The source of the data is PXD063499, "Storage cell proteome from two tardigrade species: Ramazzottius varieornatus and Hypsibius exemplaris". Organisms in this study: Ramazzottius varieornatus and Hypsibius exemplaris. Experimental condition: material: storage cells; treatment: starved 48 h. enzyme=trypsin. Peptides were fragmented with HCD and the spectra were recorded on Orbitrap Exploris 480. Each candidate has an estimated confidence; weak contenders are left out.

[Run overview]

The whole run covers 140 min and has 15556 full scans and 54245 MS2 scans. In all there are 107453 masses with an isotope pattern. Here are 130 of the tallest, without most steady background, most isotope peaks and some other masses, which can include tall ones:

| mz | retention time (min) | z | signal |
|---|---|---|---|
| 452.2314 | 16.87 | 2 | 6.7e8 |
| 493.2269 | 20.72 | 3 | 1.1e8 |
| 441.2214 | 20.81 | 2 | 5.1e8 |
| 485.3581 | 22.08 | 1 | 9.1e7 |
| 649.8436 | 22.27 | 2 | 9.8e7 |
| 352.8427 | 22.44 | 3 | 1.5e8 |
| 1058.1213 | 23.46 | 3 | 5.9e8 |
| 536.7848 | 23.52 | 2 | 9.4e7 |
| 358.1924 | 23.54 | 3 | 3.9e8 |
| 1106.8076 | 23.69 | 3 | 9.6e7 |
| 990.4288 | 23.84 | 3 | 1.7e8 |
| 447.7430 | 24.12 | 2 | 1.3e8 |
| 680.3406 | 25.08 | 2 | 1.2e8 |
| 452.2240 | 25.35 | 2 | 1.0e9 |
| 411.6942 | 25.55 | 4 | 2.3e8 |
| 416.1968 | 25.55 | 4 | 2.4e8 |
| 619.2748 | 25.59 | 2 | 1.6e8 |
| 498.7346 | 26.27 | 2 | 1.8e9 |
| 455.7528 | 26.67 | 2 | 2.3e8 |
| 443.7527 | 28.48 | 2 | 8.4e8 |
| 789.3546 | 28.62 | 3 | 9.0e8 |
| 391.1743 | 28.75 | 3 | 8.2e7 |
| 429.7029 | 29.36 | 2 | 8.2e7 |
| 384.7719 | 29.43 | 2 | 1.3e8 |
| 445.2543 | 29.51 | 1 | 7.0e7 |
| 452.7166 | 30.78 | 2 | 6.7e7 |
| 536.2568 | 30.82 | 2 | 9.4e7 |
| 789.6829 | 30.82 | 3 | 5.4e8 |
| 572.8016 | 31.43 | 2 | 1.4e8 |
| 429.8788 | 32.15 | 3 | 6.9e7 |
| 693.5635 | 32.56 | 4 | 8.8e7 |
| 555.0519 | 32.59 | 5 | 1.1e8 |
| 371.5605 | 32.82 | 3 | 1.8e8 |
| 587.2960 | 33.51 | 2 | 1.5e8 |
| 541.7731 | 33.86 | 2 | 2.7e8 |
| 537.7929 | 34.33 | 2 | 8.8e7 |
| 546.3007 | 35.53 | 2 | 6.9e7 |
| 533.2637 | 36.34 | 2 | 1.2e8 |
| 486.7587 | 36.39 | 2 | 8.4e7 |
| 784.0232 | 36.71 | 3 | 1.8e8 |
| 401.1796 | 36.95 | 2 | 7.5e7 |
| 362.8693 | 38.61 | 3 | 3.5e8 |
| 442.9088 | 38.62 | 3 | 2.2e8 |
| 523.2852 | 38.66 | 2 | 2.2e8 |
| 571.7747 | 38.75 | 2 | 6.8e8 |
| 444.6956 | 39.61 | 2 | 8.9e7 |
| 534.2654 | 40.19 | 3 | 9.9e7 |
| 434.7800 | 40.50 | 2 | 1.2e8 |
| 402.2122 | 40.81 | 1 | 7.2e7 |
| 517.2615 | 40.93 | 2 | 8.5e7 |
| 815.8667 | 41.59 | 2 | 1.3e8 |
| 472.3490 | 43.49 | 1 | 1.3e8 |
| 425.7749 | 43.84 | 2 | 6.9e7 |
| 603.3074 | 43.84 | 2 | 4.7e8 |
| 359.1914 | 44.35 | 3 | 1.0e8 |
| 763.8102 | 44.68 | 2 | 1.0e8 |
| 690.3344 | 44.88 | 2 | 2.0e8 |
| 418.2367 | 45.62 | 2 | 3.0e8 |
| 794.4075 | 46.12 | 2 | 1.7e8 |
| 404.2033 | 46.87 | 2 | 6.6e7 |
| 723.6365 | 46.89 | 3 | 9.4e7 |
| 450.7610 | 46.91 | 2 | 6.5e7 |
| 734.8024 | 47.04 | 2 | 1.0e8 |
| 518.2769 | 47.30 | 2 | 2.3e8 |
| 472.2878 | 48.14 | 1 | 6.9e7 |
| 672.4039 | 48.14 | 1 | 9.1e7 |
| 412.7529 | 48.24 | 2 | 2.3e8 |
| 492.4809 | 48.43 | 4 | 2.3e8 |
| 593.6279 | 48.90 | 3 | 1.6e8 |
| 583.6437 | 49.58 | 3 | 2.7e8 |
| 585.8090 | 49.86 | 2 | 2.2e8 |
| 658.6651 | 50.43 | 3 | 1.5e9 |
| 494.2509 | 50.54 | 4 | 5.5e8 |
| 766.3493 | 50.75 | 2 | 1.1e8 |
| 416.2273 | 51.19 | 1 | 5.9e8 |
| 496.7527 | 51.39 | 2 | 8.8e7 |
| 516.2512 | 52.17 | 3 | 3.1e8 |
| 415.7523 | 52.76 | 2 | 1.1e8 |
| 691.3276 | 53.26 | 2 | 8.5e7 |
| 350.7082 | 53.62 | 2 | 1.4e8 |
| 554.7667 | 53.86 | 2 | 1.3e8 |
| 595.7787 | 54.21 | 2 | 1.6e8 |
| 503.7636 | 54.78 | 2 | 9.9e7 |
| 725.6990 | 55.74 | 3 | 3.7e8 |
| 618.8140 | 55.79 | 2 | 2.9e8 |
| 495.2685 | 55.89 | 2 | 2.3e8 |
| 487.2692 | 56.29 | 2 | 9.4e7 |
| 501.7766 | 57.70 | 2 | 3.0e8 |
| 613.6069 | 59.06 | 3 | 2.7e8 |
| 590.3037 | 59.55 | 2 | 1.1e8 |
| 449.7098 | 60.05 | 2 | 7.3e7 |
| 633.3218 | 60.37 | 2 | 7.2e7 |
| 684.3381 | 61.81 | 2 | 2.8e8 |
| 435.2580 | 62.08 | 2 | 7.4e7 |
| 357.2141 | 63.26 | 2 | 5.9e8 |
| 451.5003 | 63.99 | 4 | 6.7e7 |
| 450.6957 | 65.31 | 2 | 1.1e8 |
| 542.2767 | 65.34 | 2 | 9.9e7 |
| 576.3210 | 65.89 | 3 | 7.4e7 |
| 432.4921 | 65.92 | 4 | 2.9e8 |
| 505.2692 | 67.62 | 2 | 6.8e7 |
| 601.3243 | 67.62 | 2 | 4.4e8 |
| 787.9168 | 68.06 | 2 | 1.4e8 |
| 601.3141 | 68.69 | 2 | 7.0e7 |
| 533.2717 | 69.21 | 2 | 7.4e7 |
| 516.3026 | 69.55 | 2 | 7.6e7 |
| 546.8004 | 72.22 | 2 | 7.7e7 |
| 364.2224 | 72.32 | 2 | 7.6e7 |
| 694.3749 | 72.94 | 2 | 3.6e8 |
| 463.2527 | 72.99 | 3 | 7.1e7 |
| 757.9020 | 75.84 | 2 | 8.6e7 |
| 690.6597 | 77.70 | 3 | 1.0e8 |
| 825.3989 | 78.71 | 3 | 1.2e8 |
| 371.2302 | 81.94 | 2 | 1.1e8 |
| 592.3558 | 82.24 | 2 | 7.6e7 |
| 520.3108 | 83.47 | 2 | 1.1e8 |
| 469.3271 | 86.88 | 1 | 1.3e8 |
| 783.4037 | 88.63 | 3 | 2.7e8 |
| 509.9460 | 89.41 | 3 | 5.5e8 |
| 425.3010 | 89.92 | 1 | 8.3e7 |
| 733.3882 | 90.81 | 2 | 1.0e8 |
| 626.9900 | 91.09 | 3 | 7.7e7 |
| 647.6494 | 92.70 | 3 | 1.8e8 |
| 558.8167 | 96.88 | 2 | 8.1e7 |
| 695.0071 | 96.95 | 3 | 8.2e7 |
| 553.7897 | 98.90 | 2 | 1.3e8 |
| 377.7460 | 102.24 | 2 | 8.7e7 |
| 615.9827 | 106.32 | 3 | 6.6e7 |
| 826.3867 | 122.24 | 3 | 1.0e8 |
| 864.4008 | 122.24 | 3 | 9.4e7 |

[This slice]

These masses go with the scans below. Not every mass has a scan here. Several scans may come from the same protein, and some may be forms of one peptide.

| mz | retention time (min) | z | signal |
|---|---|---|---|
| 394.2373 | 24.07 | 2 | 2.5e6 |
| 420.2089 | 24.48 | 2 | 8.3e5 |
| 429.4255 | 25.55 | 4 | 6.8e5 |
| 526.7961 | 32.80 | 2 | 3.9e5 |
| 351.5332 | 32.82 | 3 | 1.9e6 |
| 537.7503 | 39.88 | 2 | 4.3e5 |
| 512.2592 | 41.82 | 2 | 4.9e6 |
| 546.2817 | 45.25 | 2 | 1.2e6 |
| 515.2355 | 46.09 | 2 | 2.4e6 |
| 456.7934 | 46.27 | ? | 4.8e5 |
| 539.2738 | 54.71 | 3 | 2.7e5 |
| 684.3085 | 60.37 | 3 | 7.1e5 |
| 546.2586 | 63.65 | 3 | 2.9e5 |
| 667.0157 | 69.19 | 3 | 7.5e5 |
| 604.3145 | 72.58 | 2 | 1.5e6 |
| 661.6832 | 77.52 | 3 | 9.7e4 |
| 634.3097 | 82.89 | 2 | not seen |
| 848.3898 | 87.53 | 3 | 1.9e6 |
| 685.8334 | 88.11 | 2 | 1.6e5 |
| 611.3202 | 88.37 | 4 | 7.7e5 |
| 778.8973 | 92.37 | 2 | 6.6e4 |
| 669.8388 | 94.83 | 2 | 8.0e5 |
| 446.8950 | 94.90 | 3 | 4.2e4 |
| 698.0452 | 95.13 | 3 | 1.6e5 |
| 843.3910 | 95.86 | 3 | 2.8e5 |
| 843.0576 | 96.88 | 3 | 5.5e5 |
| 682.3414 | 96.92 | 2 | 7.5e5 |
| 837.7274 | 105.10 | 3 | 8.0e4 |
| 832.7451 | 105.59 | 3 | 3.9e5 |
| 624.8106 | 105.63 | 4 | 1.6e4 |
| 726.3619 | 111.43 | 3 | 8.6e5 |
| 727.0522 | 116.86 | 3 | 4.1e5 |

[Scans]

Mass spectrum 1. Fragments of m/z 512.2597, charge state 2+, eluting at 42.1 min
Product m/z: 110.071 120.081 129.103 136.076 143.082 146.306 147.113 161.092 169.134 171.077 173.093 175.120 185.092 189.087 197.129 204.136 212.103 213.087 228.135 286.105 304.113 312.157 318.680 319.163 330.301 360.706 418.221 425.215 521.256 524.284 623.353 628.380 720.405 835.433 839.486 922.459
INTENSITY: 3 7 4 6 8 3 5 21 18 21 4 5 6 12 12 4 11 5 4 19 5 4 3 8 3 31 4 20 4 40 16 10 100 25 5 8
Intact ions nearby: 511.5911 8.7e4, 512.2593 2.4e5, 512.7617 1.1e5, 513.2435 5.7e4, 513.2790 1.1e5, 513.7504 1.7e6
Annotation: 136.076: imm Y; 161.092: a2; 169.134: int. PV-CO; 171.077: b2-H2O; 175.120: y1; 185.092: int. DP-CO; 189.087: b2; 197.129: int. PV; 213.087: int. DP; 286.105: b3-H2O; 304.113: b3; 312.157: int. DPV; 360.706: y6++; 418.221: y7++; 425.215: y3; 524.284: y4; 623.353: y5; 720.405: y6; 835.433: y7; 922.459: y8
Proposed peptide: TSDPVVSYR - very high

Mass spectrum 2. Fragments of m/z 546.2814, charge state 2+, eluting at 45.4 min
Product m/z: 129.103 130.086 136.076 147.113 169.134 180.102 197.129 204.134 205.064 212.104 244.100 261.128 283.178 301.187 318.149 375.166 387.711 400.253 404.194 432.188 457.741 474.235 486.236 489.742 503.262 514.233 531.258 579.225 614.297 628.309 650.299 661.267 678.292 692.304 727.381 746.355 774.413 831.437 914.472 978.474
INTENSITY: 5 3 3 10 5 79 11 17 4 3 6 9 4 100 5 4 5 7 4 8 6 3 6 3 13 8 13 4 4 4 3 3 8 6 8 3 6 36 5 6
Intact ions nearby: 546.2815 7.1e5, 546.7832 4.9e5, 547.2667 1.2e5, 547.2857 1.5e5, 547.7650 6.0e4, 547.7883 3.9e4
Annotation: 129.103: y1-H2O; 130.086: y1-NH3; 136.076: imm Y; 147.113: y1; 197.129: b2-CH4SO; 204.134: y2; 205.064: int. M[Oxidation]G; 212.104: int. PN; 261.128: b2; 283.178: y3-H2O; 301.187: y3; 318.149: b3; 375.166: int. PNY; 387.711: y7++; 400.253: y4; 432.188: int. GPNY; 457.741: y9-CH4SO++; 474.235: int. PNYV; 489.742: y9++; 628.309: b6-CH4SO; 692.304: b6; 727.381: b7-CH4SO; 774.413: y7; 831.437: y8; 914.472: y9-CH4SO; 978.474: y9
Proposed peptide: IM[Oxidation]GPNYVPGK - very high

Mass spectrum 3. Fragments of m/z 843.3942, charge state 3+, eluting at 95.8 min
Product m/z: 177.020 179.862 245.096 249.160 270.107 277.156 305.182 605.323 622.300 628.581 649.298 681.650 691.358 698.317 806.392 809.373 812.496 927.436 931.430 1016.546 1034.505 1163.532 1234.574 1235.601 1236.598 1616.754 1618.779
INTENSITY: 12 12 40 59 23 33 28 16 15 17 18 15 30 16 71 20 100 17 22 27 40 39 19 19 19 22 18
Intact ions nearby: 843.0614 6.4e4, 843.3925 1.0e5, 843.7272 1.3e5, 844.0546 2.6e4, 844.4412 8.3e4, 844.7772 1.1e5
Annotation: 245.096: int. PM[Oxidation]; 249.160: a2; 270.107: int. PDG; 277.156: b2; 305.182: y3; 649.298: b6-H2O; 691.358: y7; 806.392: y8; 1034.505: y10; 1163.532: y11; 1234.574: y12; 1616.754: y16
Proposed peptide: LYMSATPM[Oxidation]PDGLAEDIDSGEISAK isolated at M+1 - moderate or LYM[Oxidation]SATPMPDGLAEDIDSGEISAK isolated at M+1 - very low

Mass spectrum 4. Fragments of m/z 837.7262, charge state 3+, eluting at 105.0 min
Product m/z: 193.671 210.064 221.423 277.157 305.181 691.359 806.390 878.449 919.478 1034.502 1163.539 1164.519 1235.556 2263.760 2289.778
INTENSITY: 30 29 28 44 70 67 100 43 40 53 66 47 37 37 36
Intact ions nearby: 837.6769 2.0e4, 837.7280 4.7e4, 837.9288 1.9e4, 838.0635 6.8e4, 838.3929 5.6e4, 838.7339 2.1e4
Annotation: 277.157: b2; 305.181: y3; 691.359: y7; 806.390: y8; 919.478: y9; 1034.502: y10; 1163.539: y11; 1164.519: b11
Proposed peptide: LYMSATPMPDGLAEDIDSGEISAK - high

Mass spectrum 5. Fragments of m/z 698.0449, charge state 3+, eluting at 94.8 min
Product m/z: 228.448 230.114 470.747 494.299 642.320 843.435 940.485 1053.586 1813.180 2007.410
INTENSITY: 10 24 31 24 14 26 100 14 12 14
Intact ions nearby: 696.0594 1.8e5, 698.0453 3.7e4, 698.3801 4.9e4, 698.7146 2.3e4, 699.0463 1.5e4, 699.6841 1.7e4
Annotation: 470.747: b8++; 940.485: b8; 1053.586: b9
Proposed peptide: DFTRAVHLIVSNAHWGIR - low

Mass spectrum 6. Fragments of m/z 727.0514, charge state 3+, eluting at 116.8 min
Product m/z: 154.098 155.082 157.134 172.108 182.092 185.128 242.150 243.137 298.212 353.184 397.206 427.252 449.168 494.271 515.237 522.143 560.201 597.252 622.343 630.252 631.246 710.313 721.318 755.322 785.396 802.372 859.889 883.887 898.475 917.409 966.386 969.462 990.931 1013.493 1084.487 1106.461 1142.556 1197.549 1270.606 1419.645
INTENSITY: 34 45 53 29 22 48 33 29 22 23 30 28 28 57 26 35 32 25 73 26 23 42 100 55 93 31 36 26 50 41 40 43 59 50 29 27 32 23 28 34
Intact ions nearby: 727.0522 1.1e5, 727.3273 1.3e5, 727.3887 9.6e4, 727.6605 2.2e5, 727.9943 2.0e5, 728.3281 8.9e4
Annotation: 157.134: a2; 185.128: b2; 298.212: b3; 427.252: b4; 494.271: y4; 785.396: y6; 898.475: y7; 1013.493: y8; 1142.556: y9; 1270.606: y10
Proposed peptide: ALLELQLQQEDLYQTFAR - very high

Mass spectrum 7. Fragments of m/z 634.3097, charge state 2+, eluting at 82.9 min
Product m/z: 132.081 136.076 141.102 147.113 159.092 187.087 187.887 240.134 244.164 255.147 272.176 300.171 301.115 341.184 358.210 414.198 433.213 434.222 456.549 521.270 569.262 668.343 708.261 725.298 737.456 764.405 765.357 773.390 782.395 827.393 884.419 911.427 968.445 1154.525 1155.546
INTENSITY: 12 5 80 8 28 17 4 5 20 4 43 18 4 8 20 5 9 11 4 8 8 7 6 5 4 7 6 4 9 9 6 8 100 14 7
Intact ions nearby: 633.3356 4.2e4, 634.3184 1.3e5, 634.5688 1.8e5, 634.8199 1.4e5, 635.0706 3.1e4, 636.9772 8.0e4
Annotation: 136.076: imm Y; 147.113: y1; 159.092: imm W; 244.164: y2; 272.176: a2; 300.171: b2; 301.115: int. GEN; 341.184: y3-NH3; 358.210: y3; 521.270: y4; 569.262: y9-NH3++; 668.343: y5; 765.357: y6-NH3; 782.395: y6; 911.427: y7; 968.445: y8; 1154.525: y9
Proposed peptide: LWGENFYNPK - very high

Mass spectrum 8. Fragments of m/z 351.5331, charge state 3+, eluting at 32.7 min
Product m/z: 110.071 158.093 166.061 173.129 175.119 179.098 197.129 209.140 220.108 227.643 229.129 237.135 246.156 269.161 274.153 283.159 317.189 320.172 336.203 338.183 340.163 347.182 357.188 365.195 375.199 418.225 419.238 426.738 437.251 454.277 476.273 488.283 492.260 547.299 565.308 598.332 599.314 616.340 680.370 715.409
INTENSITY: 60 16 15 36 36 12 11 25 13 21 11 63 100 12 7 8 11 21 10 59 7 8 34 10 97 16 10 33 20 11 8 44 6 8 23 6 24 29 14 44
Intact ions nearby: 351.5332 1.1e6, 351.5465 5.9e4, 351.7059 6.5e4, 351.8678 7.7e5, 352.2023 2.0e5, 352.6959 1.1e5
Annotation: 110.071: imm H; 158.093: y1-NH3; 173.129: a2; 175.119: y1; 179.098: y3-H2O++; 209.140: int. VH-CO; 229.129: y2-NH3; 237.135: int. VH; 246.156: y2; 274.153: b5-H2O++; 283.159: b5++; 320.172: b3-H2O; 336.203: int. VHV; 338.183: b3; 357.188: y3-H2O; 365.195: int. HVQ; 375.199: y3; 418.225: y7-NH3++; 419.238: b4-H2O; 426.738: y7++; 437.251: b4; 476.273: y8++; 488.283: y4; 547.299: b5-H2O; 565.308: b5; 598.332: y5-H2O; 599.314: y5-NH3; 616.340: y5; 715.409: y6
Proposed peptide: TVHVQLEAR - very high

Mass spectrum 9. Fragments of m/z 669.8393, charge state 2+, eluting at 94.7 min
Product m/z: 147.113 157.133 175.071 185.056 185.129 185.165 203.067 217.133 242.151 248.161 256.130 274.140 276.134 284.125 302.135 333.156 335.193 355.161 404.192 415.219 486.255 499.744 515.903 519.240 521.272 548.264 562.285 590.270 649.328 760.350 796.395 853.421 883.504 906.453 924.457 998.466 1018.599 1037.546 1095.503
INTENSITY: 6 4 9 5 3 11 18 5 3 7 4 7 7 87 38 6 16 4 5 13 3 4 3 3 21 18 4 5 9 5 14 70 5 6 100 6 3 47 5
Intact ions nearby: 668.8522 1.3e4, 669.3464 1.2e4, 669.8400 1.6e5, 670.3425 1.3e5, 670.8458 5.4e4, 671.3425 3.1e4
Annotation: 147.113: y1; 157.133: int. IA-CO; 175.071: a2; 185.056: b2-H2O; 185.129: int. IA; 203.067: b2; 242.151: int. IAG; 248.161: y2; 274.140: a3; 276.134: int. FQ; 284.125: b3-H2O; 302.135: b3; 333.156: int. GFQ; 335.193: y3; 404.192: int. AGFQ; 415.219: b4; 486.255: b5; 521.272: y4; 649.328: y5; 796.395: y6; 853.421: y7; 906.453: y8-H2O; 924.457: y8; 1037.546: y9
Proposed peptide: DSVIAGFQWSTK - very high

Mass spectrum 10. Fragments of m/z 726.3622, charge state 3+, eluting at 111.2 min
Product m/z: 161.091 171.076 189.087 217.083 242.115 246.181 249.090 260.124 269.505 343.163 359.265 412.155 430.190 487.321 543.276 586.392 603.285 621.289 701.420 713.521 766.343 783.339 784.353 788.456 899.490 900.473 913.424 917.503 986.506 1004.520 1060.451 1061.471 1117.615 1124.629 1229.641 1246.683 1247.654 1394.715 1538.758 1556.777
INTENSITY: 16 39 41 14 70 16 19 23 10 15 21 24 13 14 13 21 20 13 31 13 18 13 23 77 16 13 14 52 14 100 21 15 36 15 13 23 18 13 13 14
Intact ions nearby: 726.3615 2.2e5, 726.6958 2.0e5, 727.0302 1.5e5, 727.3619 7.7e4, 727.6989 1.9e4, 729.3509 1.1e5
Annotation: 161.091: a2; 171.076: b2-H2O; 189.087: b2; 217.083: int. SE; 242.115: b3-H2O; 246.181: y2; 249.090: int. TM[Oxidation]; 260.124: b3; 343.163: int. DVQ; 359.265: y3; 412.155: int. TM[Oxidation]Y; 430.190: int. SDVQ; 487.321: y4; 586.392: y5; 603.285: b6-H2O; 621.289: b6; 701.420: y6; 766.343: b7-H2O; 784.353: b7; 788.456: y7; 899.490: y8-H2O; 900.473: y8-NH3; 913.424: b8-H2O; 917.503: y8; 986.506: y9-H2O; 1004.520: y9; 1060.451: b9; 1117.615: y10; 1229.641: y11-NH3; 1538.758: y13-H2O; 1556.777: y13
Proposed peptide: STAITM[Oxidation]YFELSESDVQLVK - very high

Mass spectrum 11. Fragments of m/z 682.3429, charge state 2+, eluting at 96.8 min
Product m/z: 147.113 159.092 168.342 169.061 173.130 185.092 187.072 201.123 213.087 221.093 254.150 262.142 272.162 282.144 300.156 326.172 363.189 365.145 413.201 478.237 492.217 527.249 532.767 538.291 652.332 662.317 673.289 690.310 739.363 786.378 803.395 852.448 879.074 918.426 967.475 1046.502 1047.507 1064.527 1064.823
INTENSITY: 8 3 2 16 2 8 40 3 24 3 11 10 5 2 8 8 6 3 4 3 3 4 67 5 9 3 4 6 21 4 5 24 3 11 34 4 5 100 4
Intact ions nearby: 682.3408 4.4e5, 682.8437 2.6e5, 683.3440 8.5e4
Annotation: 147.113: y1; 169.061: b2-H2O; 173.130: int. LS-CO; 185.092: int. PD-CO; 187.072: b2; 201.123: int. LS; 213.087: int. PD; 262.142: y2; 272.162: a3; 282.144: b3-H2O; 300.156: b3; 326.172: int. IPD; 365.145: int. SNY; 413.201: int. PDLS; 527.249: int. PDLSN; 532.767: y9++; 538.291: y4; 652.332: y5; 690.310: int. PDLSNY; 739.363: y6; 852.448: y7; 967.475: y8; 1047.507: y9-NH3; 1064.527: y9
Proposed peptide: EGIPDLSNYLDK - very high

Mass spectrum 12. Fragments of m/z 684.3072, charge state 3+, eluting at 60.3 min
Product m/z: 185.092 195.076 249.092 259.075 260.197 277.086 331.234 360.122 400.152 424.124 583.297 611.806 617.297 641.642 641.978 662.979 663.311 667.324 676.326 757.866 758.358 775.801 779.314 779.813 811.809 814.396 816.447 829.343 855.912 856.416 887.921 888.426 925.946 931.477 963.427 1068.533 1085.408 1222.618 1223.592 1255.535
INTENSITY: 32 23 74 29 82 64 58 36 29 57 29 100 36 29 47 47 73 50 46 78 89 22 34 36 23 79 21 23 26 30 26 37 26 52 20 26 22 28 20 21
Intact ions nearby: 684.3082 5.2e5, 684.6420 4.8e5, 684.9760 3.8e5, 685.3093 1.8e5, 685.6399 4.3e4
Annotation: 249.092: a2; 259.075: b2-H2O; 260.197: y2; 277.086: b2; 331.234: y3; 360.122: b3-CH4SO; 424.124: b3; 583.297: y11++; 611.806: y12++; 662.979: prec-CH4SO+++; 663.311: prec-CH4SO+++ isotope; 667.324: y13-H2O++; 676.326: y13++; 757.866: y14++; 775.801: b13++; 814.396: y15++; 816.447: y8; 887.921: y16++; 888.426: y16++ isotope; 931.477: y9; 1068.533: y10; 1222.618: y12
Proposed peptide: M[Oxidation]EM[Oxidation]LYEGPHDDEAAVAIK - very high

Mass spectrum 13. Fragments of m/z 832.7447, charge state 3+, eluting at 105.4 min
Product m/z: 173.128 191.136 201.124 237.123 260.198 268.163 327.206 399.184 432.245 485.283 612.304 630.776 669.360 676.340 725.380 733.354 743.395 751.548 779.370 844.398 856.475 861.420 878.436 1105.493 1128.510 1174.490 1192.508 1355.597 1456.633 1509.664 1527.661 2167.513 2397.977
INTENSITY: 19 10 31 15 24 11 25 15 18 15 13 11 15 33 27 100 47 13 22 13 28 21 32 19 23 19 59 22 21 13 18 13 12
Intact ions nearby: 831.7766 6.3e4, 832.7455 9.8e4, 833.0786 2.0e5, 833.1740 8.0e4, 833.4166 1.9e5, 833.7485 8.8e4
Annotation: 173.128: a2; 201.124: b2; 260.198: y2; 327.206: int. INV; 399.184: b4-H2O; 432.245: y4; 669.360: y7-CH4SO; 676.340: y6; 725.380: b7-H2O; 733.354: y7; 743.395: b7; 844.398: y8-NH3; 856.475: b8; 861.420: y8; 1105.493: y10; 1174.490: y11-H2O; 1192.508: y11; 1355.597: y12; 1456.633: y13; 1509.664: y14-H2O; 1527.661: y14
Proposed peptide: ISESINVIIATYSDEQGPM[Oxidation]GDIK - very high

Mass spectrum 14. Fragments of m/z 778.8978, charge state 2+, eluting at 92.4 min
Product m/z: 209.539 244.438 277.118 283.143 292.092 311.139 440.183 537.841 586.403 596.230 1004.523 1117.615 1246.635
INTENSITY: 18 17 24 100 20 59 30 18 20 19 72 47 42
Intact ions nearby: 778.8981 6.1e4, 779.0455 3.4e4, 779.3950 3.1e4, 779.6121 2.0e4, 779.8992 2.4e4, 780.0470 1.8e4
Relative to scan 10, this peptide measures about 620.28 Da lighter. The peaks in common include scan 10's y5, y9 and y10.
Annotation: 277.118: int. FE; 283.143: a2; 311.139: b2; 440.183: b3; 586.403: y5; 1004.523: y9; 1117.615: y10; 1246.635: y11
Proposed peptide: YFELSESDVQLVK - high

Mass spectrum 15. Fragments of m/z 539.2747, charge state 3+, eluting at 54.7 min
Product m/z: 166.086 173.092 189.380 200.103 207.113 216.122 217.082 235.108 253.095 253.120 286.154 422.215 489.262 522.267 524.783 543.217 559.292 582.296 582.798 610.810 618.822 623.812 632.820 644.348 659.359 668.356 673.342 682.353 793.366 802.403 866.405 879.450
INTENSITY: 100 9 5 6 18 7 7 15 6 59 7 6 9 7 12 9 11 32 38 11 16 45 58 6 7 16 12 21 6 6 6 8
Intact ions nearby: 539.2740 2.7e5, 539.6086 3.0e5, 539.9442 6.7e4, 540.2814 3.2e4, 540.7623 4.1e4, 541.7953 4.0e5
Annotation: 166.086: y1; 173.092: int. TA; 217.082: int. DT; 235.108: y2-H2O; 253.095: b2; 253.120: y2; 489.262: b8++; 524.783: b9++; 582.296: b10++; 582.798: b10++ isotope; 623.812: b11-H2O++; 632.820: b11++; 673.342: b12-H2O++; 682.353: b12++
Proposed peptide: HDRKPEITADTVSF - very high

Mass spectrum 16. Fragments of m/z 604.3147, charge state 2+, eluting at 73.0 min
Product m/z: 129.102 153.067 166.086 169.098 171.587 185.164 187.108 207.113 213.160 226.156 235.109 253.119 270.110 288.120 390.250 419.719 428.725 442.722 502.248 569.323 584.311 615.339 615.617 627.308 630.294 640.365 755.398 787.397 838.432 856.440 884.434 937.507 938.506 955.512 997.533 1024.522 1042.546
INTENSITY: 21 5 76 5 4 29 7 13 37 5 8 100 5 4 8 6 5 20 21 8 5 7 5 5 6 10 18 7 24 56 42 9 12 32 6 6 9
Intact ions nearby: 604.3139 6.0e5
Against scan 15, this peptide measures about 408.19 Da lighter. Recurring here: scan 15's y1 and y2. Moved by the same mass, divided by the ion's charge: scan 15's b11++ to 428.725 (b8++ here).
Annotation: 166.086: y1; 169.098: int. VS-H2O; 187.108: int. VS; 226.156: b2; 235.109: y2-H2O; 253.119: y2; 270.110: int. TAD-H2O; 288.120: int. TAD; 419.719: b8-H2O++; 428.725: b8++; 569.323: b5; 640.365: b6; 755.398: b7; 838.432: b8-H2O; 856.440: b8; 937.507: b9-H2O; 955.512: b9; 1024.522: b10-H2O; 1042.546: b10
Proposed peptide: KPEITADTVSF - very high

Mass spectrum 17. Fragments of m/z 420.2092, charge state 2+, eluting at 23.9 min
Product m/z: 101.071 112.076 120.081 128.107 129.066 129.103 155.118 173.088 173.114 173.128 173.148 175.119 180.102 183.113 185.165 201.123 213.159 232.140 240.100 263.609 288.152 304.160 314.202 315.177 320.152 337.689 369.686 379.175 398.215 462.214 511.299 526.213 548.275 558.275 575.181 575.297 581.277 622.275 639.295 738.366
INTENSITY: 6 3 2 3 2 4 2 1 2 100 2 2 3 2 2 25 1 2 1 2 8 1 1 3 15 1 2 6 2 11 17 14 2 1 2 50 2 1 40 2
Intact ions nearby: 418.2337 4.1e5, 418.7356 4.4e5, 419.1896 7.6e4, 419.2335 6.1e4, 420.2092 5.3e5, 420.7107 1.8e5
Annotation: 173.128: a2; 175.119: y1; 183.113: b2-H2O; 185.165: int. VL-CO; 201.123: b2; 213.159: int. VL; 232.140: y2; 263.609: y4++; 288.152: y5-CH4SO++; 315.177: y3-CH4SO; 320.152: y5++; 337.689: y6-CH4SO++; 369.686: y6++; 379.175: y3; 462.214: y4-CH4SO; 526.213: y4; 575.297: y5-CH4SO; 622.275: y5-NH3; 639.295: y5; 738.366: y6
Proposed peptide: TVLM[Oxidation]M[Oxidation]GR - very high

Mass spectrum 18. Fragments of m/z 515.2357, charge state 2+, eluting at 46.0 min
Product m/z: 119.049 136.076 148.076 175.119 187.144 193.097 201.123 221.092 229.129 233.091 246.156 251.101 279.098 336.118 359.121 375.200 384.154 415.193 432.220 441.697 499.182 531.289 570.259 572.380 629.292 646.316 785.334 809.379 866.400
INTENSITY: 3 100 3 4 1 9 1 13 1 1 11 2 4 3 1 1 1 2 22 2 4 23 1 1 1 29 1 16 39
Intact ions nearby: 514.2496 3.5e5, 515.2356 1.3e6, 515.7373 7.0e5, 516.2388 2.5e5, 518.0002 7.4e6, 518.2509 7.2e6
Annotation: 136.076: imm Y; 175.119: y1; 193.097: a2; 221.092: b2; 229.129: y2-NH3; 246.156: y2; 251.101: int. YD-CO; 279.098: int. YD; 336.118: int. GYD; 375.200: y3; 384.154: b3; 415.193: y4-NH3; 432.220: y4; 499.182: b4; 531.289: y5; 629.292: y6-NH3; 646.316: y6; 809.379: y7; 866.400: y8
Proposed peptide: YGYDVGEAR - very high

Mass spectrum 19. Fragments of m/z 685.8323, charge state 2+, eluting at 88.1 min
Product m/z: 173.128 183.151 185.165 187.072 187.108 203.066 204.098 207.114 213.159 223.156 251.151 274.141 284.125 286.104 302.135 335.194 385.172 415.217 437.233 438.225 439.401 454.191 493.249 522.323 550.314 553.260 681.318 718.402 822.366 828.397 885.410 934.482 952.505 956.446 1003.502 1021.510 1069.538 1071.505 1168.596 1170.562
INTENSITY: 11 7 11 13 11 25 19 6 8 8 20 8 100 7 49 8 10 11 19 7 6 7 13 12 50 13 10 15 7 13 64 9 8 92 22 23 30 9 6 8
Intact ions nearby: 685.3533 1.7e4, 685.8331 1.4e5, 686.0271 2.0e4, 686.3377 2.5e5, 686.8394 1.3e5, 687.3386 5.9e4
Compared with scan 9, this peptide measures about 31.99 Da heavier. Shared peaks include scan 9's b2, b3, b4 and y3. Shifted by that mass: that scan's y4 to 553.260, y5 to 681.318, y6 to 828.397, y7 to 885.410, y8 to 956.446.
Annotation: 185.165: int. VI-CO; 187.108: int. SV; 203.066: b2; 213.159: int. VI; 274.141: a3; 284.125: b3-H2O; 302.135: b3; 335.194: y3; 415.217: b4; 553.260: y4; 681.318: y5; 828.397: y6; 885.410: y7; 956.446: y8; 1069.538: y9; 1168.596: y10
Proposed peptide: DSVIAGFQW[Dioxidation]STK - high

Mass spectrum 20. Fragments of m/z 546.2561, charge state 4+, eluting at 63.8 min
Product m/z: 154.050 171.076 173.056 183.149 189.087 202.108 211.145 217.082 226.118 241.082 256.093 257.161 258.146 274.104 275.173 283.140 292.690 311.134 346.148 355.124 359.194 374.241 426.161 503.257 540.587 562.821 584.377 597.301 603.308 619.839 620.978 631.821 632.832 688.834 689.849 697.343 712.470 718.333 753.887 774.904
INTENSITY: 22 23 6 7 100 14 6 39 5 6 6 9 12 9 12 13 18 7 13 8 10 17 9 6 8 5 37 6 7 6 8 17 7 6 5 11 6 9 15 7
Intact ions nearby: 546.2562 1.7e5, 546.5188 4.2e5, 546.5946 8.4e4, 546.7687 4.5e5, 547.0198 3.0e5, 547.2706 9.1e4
Annotation: none
Proposed peptide: unassigned

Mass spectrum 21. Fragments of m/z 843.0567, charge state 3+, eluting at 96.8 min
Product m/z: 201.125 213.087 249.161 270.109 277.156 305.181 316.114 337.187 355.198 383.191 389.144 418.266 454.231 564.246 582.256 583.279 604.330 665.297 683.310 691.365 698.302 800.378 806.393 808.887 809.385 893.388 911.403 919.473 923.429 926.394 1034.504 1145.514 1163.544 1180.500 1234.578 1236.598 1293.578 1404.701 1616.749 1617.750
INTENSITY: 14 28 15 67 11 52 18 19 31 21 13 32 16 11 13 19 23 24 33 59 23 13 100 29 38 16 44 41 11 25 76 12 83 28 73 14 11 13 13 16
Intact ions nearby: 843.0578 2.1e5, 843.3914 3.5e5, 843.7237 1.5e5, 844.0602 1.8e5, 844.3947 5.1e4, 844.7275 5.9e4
Relative to scan 4, the neutral mass is about 15.99 Da heavier. The peaks in common include that scan's b2, y3, y7, y8, y9, y10 and y11. Shifted by that mass: scan 4's b11 to 1180.500.
Annotation: 201.125: y2-NH3; 213.087: int. PD; 249.161: a2; 270.109: int. PDG; 277.156: b2; 305.181: y3; 316.114: int. AED; 383.191: int. PDGL; 418.266: y4; 454.231: int. PDGLA; 564.246: b5-H2O; 582.256: b5; 604.330: y6; 665.297: b6-H2O; 683.310: b6; 691.365: y7; 800.378: y16-NH3++; 806.393: y8; 808.887: y16++; 809.385: y16++ isotope; 893.388: b8-H2O; 911.403: b8; 919.473: y9; 1034.504: y10; 1145.514: y11-H2O; 1163.544: y11; 1180.500: b11; 1234.578: y12; 1293.578: b12; 1404.701: y14; 1616.749: y16; 1617.750: y16 isotope
Proposed peptide: LYM[Oxidation]SATPMPDGLAEDIDSGEISAK - very high

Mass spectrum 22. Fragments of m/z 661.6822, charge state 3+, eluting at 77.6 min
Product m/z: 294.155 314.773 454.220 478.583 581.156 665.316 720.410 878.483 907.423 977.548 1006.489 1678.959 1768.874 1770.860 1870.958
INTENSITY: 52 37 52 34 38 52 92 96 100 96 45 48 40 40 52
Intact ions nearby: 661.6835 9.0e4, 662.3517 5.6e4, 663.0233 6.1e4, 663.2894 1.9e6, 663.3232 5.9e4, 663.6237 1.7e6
Annotation: 294.155: b3; 454.220: b8++; 665.316: b6; 720.410: y6; 878.483: y8; 907.423: b8; 977.548: y9; 1006.489: b9
Proposed peptide: GHVIEENQVVGTPMFVVK - high

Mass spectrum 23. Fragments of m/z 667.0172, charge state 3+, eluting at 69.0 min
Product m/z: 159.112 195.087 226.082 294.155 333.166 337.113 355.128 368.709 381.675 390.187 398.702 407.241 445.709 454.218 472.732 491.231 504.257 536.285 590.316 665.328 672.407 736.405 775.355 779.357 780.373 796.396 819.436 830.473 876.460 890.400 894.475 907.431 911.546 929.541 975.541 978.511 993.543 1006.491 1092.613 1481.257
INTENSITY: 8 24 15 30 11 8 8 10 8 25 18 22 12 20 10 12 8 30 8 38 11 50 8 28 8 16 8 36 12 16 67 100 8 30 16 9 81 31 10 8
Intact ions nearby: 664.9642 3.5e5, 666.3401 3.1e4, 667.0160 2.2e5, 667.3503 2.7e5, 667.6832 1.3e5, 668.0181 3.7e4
Compared with scan 22, this peptide measures about 16.01 Da heavier. Shared peaks include that scan's b3, b6, b8, b8++ and b9. Shifted by that mass: that scan's y6 to 736.405, y8 to 894.475, y9 to 993.543.
Annotation: 195.087: b2; 294.155: b3; 333.166: b6++; 368.709: y6++; 381.675: b7-NH3++; 390.187: b7++; 407.241: b4; 445.709: b8-NH3++; 454.218: b8++; 491.231: int. PM[Oxidation]FV; 536.285: b5; 665.328: b6; 672.407: y6-CH4SO; 736.405: y6; 779.357: b7; 819.436: y7-H2O; 830.473: y8-CH4SO; 876.460: y8-H2O; 890.400: b8-NH3; 894.475: y8; 907.431: b8; 929.541: y9-CH4SO; 975.541: y9-H2O; 993.543: y9; 1006.491: b9; 1092.613: y10
Proposed peptide: GHVIEENQVVGTPM[Oxidation]FVVK - very high

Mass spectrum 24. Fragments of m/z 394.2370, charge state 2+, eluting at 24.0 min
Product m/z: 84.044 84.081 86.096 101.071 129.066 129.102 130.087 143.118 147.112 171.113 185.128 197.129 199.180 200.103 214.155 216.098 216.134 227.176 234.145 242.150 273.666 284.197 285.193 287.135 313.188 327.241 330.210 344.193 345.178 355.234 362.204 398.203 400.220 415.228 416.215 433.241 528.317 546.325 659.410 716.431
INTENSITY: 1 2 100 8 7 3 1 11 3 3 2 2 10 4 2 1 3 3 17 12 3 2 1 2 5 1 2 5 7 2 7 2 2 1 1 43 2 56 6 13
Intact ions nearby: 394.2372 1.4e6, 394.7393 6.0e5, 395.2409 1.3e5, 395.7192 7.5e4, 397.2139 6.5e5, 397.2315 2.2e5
Annotation: 84.044: imm Q-NH3; 84.081: imm K-NH3; 86.096: imm L/I; 101.071: a2; 129.066: b2; 129.102: y1-H2O; 130.087: y1-NH3; 143.118: int. GI-CO; 147.112: y1; 171.113: int. GI; 185.128: int. IA; 199.180: int. II-CO; 200.103: int. AQ; 214.155: a3; 216.098: int. QS; 216.134: y2-H2O; 227.176: int. II; 234.145: y2; 242.150: b3; 273.666: y5++; 284.197: int. GII; 287.135: int. AQS; 313.188: int. IAQ; 327.241: a4; 330.210: y6++; 344.193: y3-H2O; 345.178: y3-NH3; 355.234: b4; 362.204: y3; 400.220: int. IAQS; 415.228: y4-H2O; 416.215: y4-NH3; 433.241: y4; 528.317: y5-H2O; 546.325: y5; 659.410: y6; 716.431: y7
Proposed peptide: AGIIAQSK - very high

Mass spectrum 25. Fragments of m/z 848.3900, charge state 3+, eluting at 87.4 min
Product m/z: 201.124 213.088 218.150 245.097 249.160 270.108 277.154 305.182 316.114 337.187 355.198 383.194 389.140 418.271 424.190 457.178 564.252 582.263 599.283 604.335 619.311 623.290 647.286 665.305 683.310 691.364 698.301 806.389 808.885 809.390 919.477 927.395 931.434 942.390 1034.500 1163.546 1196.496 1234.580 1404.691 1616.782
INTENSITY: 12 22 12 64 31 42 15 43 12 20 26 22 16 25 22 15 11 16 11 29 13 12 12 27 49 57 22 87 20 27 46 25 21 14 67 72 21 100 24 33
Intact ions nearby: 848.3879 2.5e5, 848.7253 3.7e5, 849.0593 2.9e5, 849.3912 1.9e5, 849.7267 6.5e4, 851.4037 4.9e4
Relative to scan 21, the neutral mass is about 16.00 Da heavier. Recurring here: that scan's y8, y9, y10, y11, y12, y14, y16 and y16++. Shifted by that mass: scan 21's b8 to 927.395, b11 to 1196.496.
Annotation: 201.124: y2-NH3; 213.088: int. PD; 218.150: y2; 245.097: int. PM[Oxidation]; 249.160: a2; 270.108: int. PDG; 277.154: b2; 305.182: y3; 316.114: int. AED; 383.194: int. PDGL; 418.271: y4; 424.190: b3; 457.178: int. PM[Oxidation]PD; 564.252: b5-H2O; 582.263: b5; 604.335: y6; 619.311: b6-CH4SO; 665.305: b6-H2O; 683.310: b6; 691.364: y7; 806.389: y8; 808.885: y16++; 809.390: y16++ isotope; 919.477: y9; 927.395: b8; 1034.500: y10; 1163.546: y11; 1196.496: b11; 1234.580: y12; 1404.691: y14; 1616.782: y16
Proposed peptide: LYM[Oxidation]SATPM[Oxidation]PDGLAEDIDSGEISAK - very high

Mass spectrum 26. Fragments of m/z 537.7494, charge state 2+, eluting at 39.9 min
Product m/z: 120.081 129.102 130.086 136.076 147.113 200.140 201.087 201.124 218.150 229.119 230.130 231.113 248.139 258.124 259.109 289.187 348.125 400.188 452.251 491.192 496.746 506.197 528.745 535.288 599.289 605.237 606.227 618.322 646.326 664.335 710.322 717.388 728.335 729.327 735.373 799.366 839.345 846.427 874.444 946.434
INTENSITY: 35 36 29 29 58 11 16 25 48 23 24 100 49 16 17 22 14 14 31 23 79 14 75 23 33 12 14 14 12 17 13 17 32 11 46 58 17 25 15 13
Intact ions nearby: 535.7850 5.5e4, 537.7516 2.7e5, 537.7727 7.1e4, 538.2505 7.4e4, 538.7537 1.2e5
Annotation: 120.081: imm F; 129.102: y1-H2O; 130.086: y1-NH3; 136.076: imm Y; 147.113: y1; 200.140: y2-H2O; 201.087: int. AE; 201.124: y2-NH3; 218.150: y2; 248.139: a2; 258.124: b2-H2O; 259.109: b2-NH3; 289.187: y3; 348.125: int. AEM[Oxidation]; 400.188: y7++; 452.251: y4; 528.745: prec-H2O++; 535.288: y5-CH4SO; 599.289: y5; 605.237: b5-H2O; 606.227: b5-NH3; 664.335: y6-CH4SO; 710.322: y6-H2O; 728.335: y6; 735.373: y7-CH4SO; 799.366: y7; 839.345: b7-H2O; 946.434: y8
Proposed peptide: QFAEM[Oxidation]YAAK - very high

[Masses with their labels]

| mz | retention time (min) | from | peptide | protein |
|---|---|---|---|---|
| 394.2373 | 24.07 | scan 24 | AGIIAQSK | Tr-type G domain-containing protein (A0A1D1VVE8) |
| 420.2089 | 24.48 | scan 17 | TVLM[Oxidation]M[Oxidation]GR | Tr-type G domain-containing protein (A0A1D1VVE8) |
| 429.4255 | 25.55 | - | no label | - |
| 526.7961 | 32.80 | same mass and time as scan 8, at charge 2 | TVHVQLEAR | DOMON domain-containing protein (A0A1D1VN57) |
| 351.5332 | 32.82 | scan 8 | TVHVQLEAR | DOMON domain-containing protein (A0A1D1VN57) |
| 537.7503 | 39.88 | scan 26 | QFAEM[Oxidation]YAAK | Tr-type G domain-containing protein (A0A1D1VVE8) |
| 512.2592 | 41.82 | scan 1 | TSDPVVSYR | Tr-type G domain-containing protein (A0A1D1VVE8) |
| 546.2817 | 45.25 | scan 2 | IM[Oxidation]GPNYVPGK | Tr-type G domain-containing protein (A0A1D1VVE8) |
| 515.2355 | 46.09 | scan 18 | YGYDVGEAR | Tr-type G domain-containing protein (A0A1D1VVE8) |
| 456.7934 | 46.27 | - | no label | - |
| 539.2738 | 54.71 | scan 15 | HDRKPEITADTVSF | DOMON domain-containing protein (A0A1D1VN57) |
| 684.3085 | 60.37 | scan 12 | M[Oxidation]EM[Oxidation]LYEGPHDDEAAVAIK | Tr-type G domain-containing protein (A0A1D1VVE8) |
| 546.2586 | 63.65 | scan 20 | no label | - |
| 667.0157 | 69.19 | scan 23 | GHVIEENQVVGTPM[Oxidation]FVVK | Tr-type G domain-containing protein (A0A1D1VVE8) |
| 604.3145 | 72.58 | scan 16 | KPEITADTVSF | DOMON domain-containing protein (A0A1D1VN57) |
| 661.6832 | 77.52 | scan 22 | GHVIEENQVVGTPMFVVK | Tr-type G domain-containing protein (A0A1D1VVE8) |
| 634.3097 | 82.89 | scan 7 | LWGENFYNPK | Tr-type G domain-containing protein (A0A1D1VVE8) |
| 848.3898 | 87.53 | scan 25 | LYM[Oxidation]SATPM[Oxidation]PDGLAEDIDSGEISAK | Tr-type G domain-containing protein (A0A1D1VVE8) |
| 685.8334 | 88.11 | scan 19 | DSVIAGFQW[Dioxidation]STK | Tr-type G domain-containing protein (A0A1D1VVE8) |
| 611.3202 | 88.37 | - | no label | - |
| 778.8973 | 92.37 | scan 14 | YFELSESDVQLVK | Tr-type G domain-containing protein (A0A1D1VVE8) |
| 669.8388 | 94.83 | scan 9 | DSVIAGFQWSTK | Tr-type G domain-containing protein (A0A1D1VVE8) |
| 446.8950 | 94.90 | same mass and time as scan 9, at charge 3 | DSVIAGFQWSTK | Tr-type G domain-containing protein (A0A1D1VVE8) |
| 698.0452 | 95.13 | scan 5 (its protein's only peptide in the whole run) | DFTRAVHLIVSNAHWGIR (uncertain) | Inner nuclear membrane protein Man1 (A0A1W0XAC1), if the peptide is right (rests on one peptide) |
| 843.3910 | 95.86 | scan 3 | LYMSATPM[Oxidation]PDGLAEDIDSGEISAK isolated at M+1 (site uncertain) | Tr-type G domain-containing protein (A0A1D1VVE8) |
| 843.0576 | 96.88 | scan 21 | LYM[Oxidation]SATPMPDGLAEDIDSGEISAK | Tr-type G domain-containing protein (A0A1D1VVE8) |
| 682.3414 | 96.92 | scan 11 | EGIPDLSNYLDK | Tr-type G domain-containing protein (A0A1D1VVE8) |
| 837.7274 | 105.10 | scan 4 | LYMSATPMPDGLAEDIDSGEISAK | Tr-type G domain-containing protein (A0A1D1VVE8) |
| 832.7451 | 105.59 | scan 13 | ISESINVIIATYSDEQGPM[Oxidation]GDIK | Tr-type G domain-containing protein (A0A1D1VVE8) |
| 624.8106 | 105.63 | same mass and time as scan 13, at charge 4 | ISESINVIIATYSDEQGPM[Oxidation]GDIK | Tr-type G domain-containing protein (A0A1D1VVE8) |
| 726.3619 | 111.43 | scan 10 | STAITM[Oxidation]YFELSESDVQLVK | Tr-type G domain-containing protein (A0A1D1VVE8) |
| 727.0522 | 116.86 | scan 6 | ALLELQLQQEDLYQTFAR | Tr-type G domain-containing protein (A0A1D1VVE8) |

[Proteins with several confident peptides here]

- Scans 1, 2, 3, 4, 6, 7, 9, 10, 11, 12, 13, 14, 17, 18, 19, 21, 22, 23, 24, 25 and 26: 16 peptides of Tr-type G domain-containing protein (RvY_14515-1, A0A1D1VVE8). These scans cover residues 43-50, 72-90, 168-208, 231-239, 251-260, 357-374, 417-426, 438-444, 560-568, 590-613, 627-635, 665-676, 756-773 and 834-845 of its 846 residues.
- Scans 8, 15 and 16: 3 peptides of DOMON domain-containing protein (RvY_12847-1, A0A1D1VN57). These scans cover residues 69-77 and 195-208 of its 208 residues.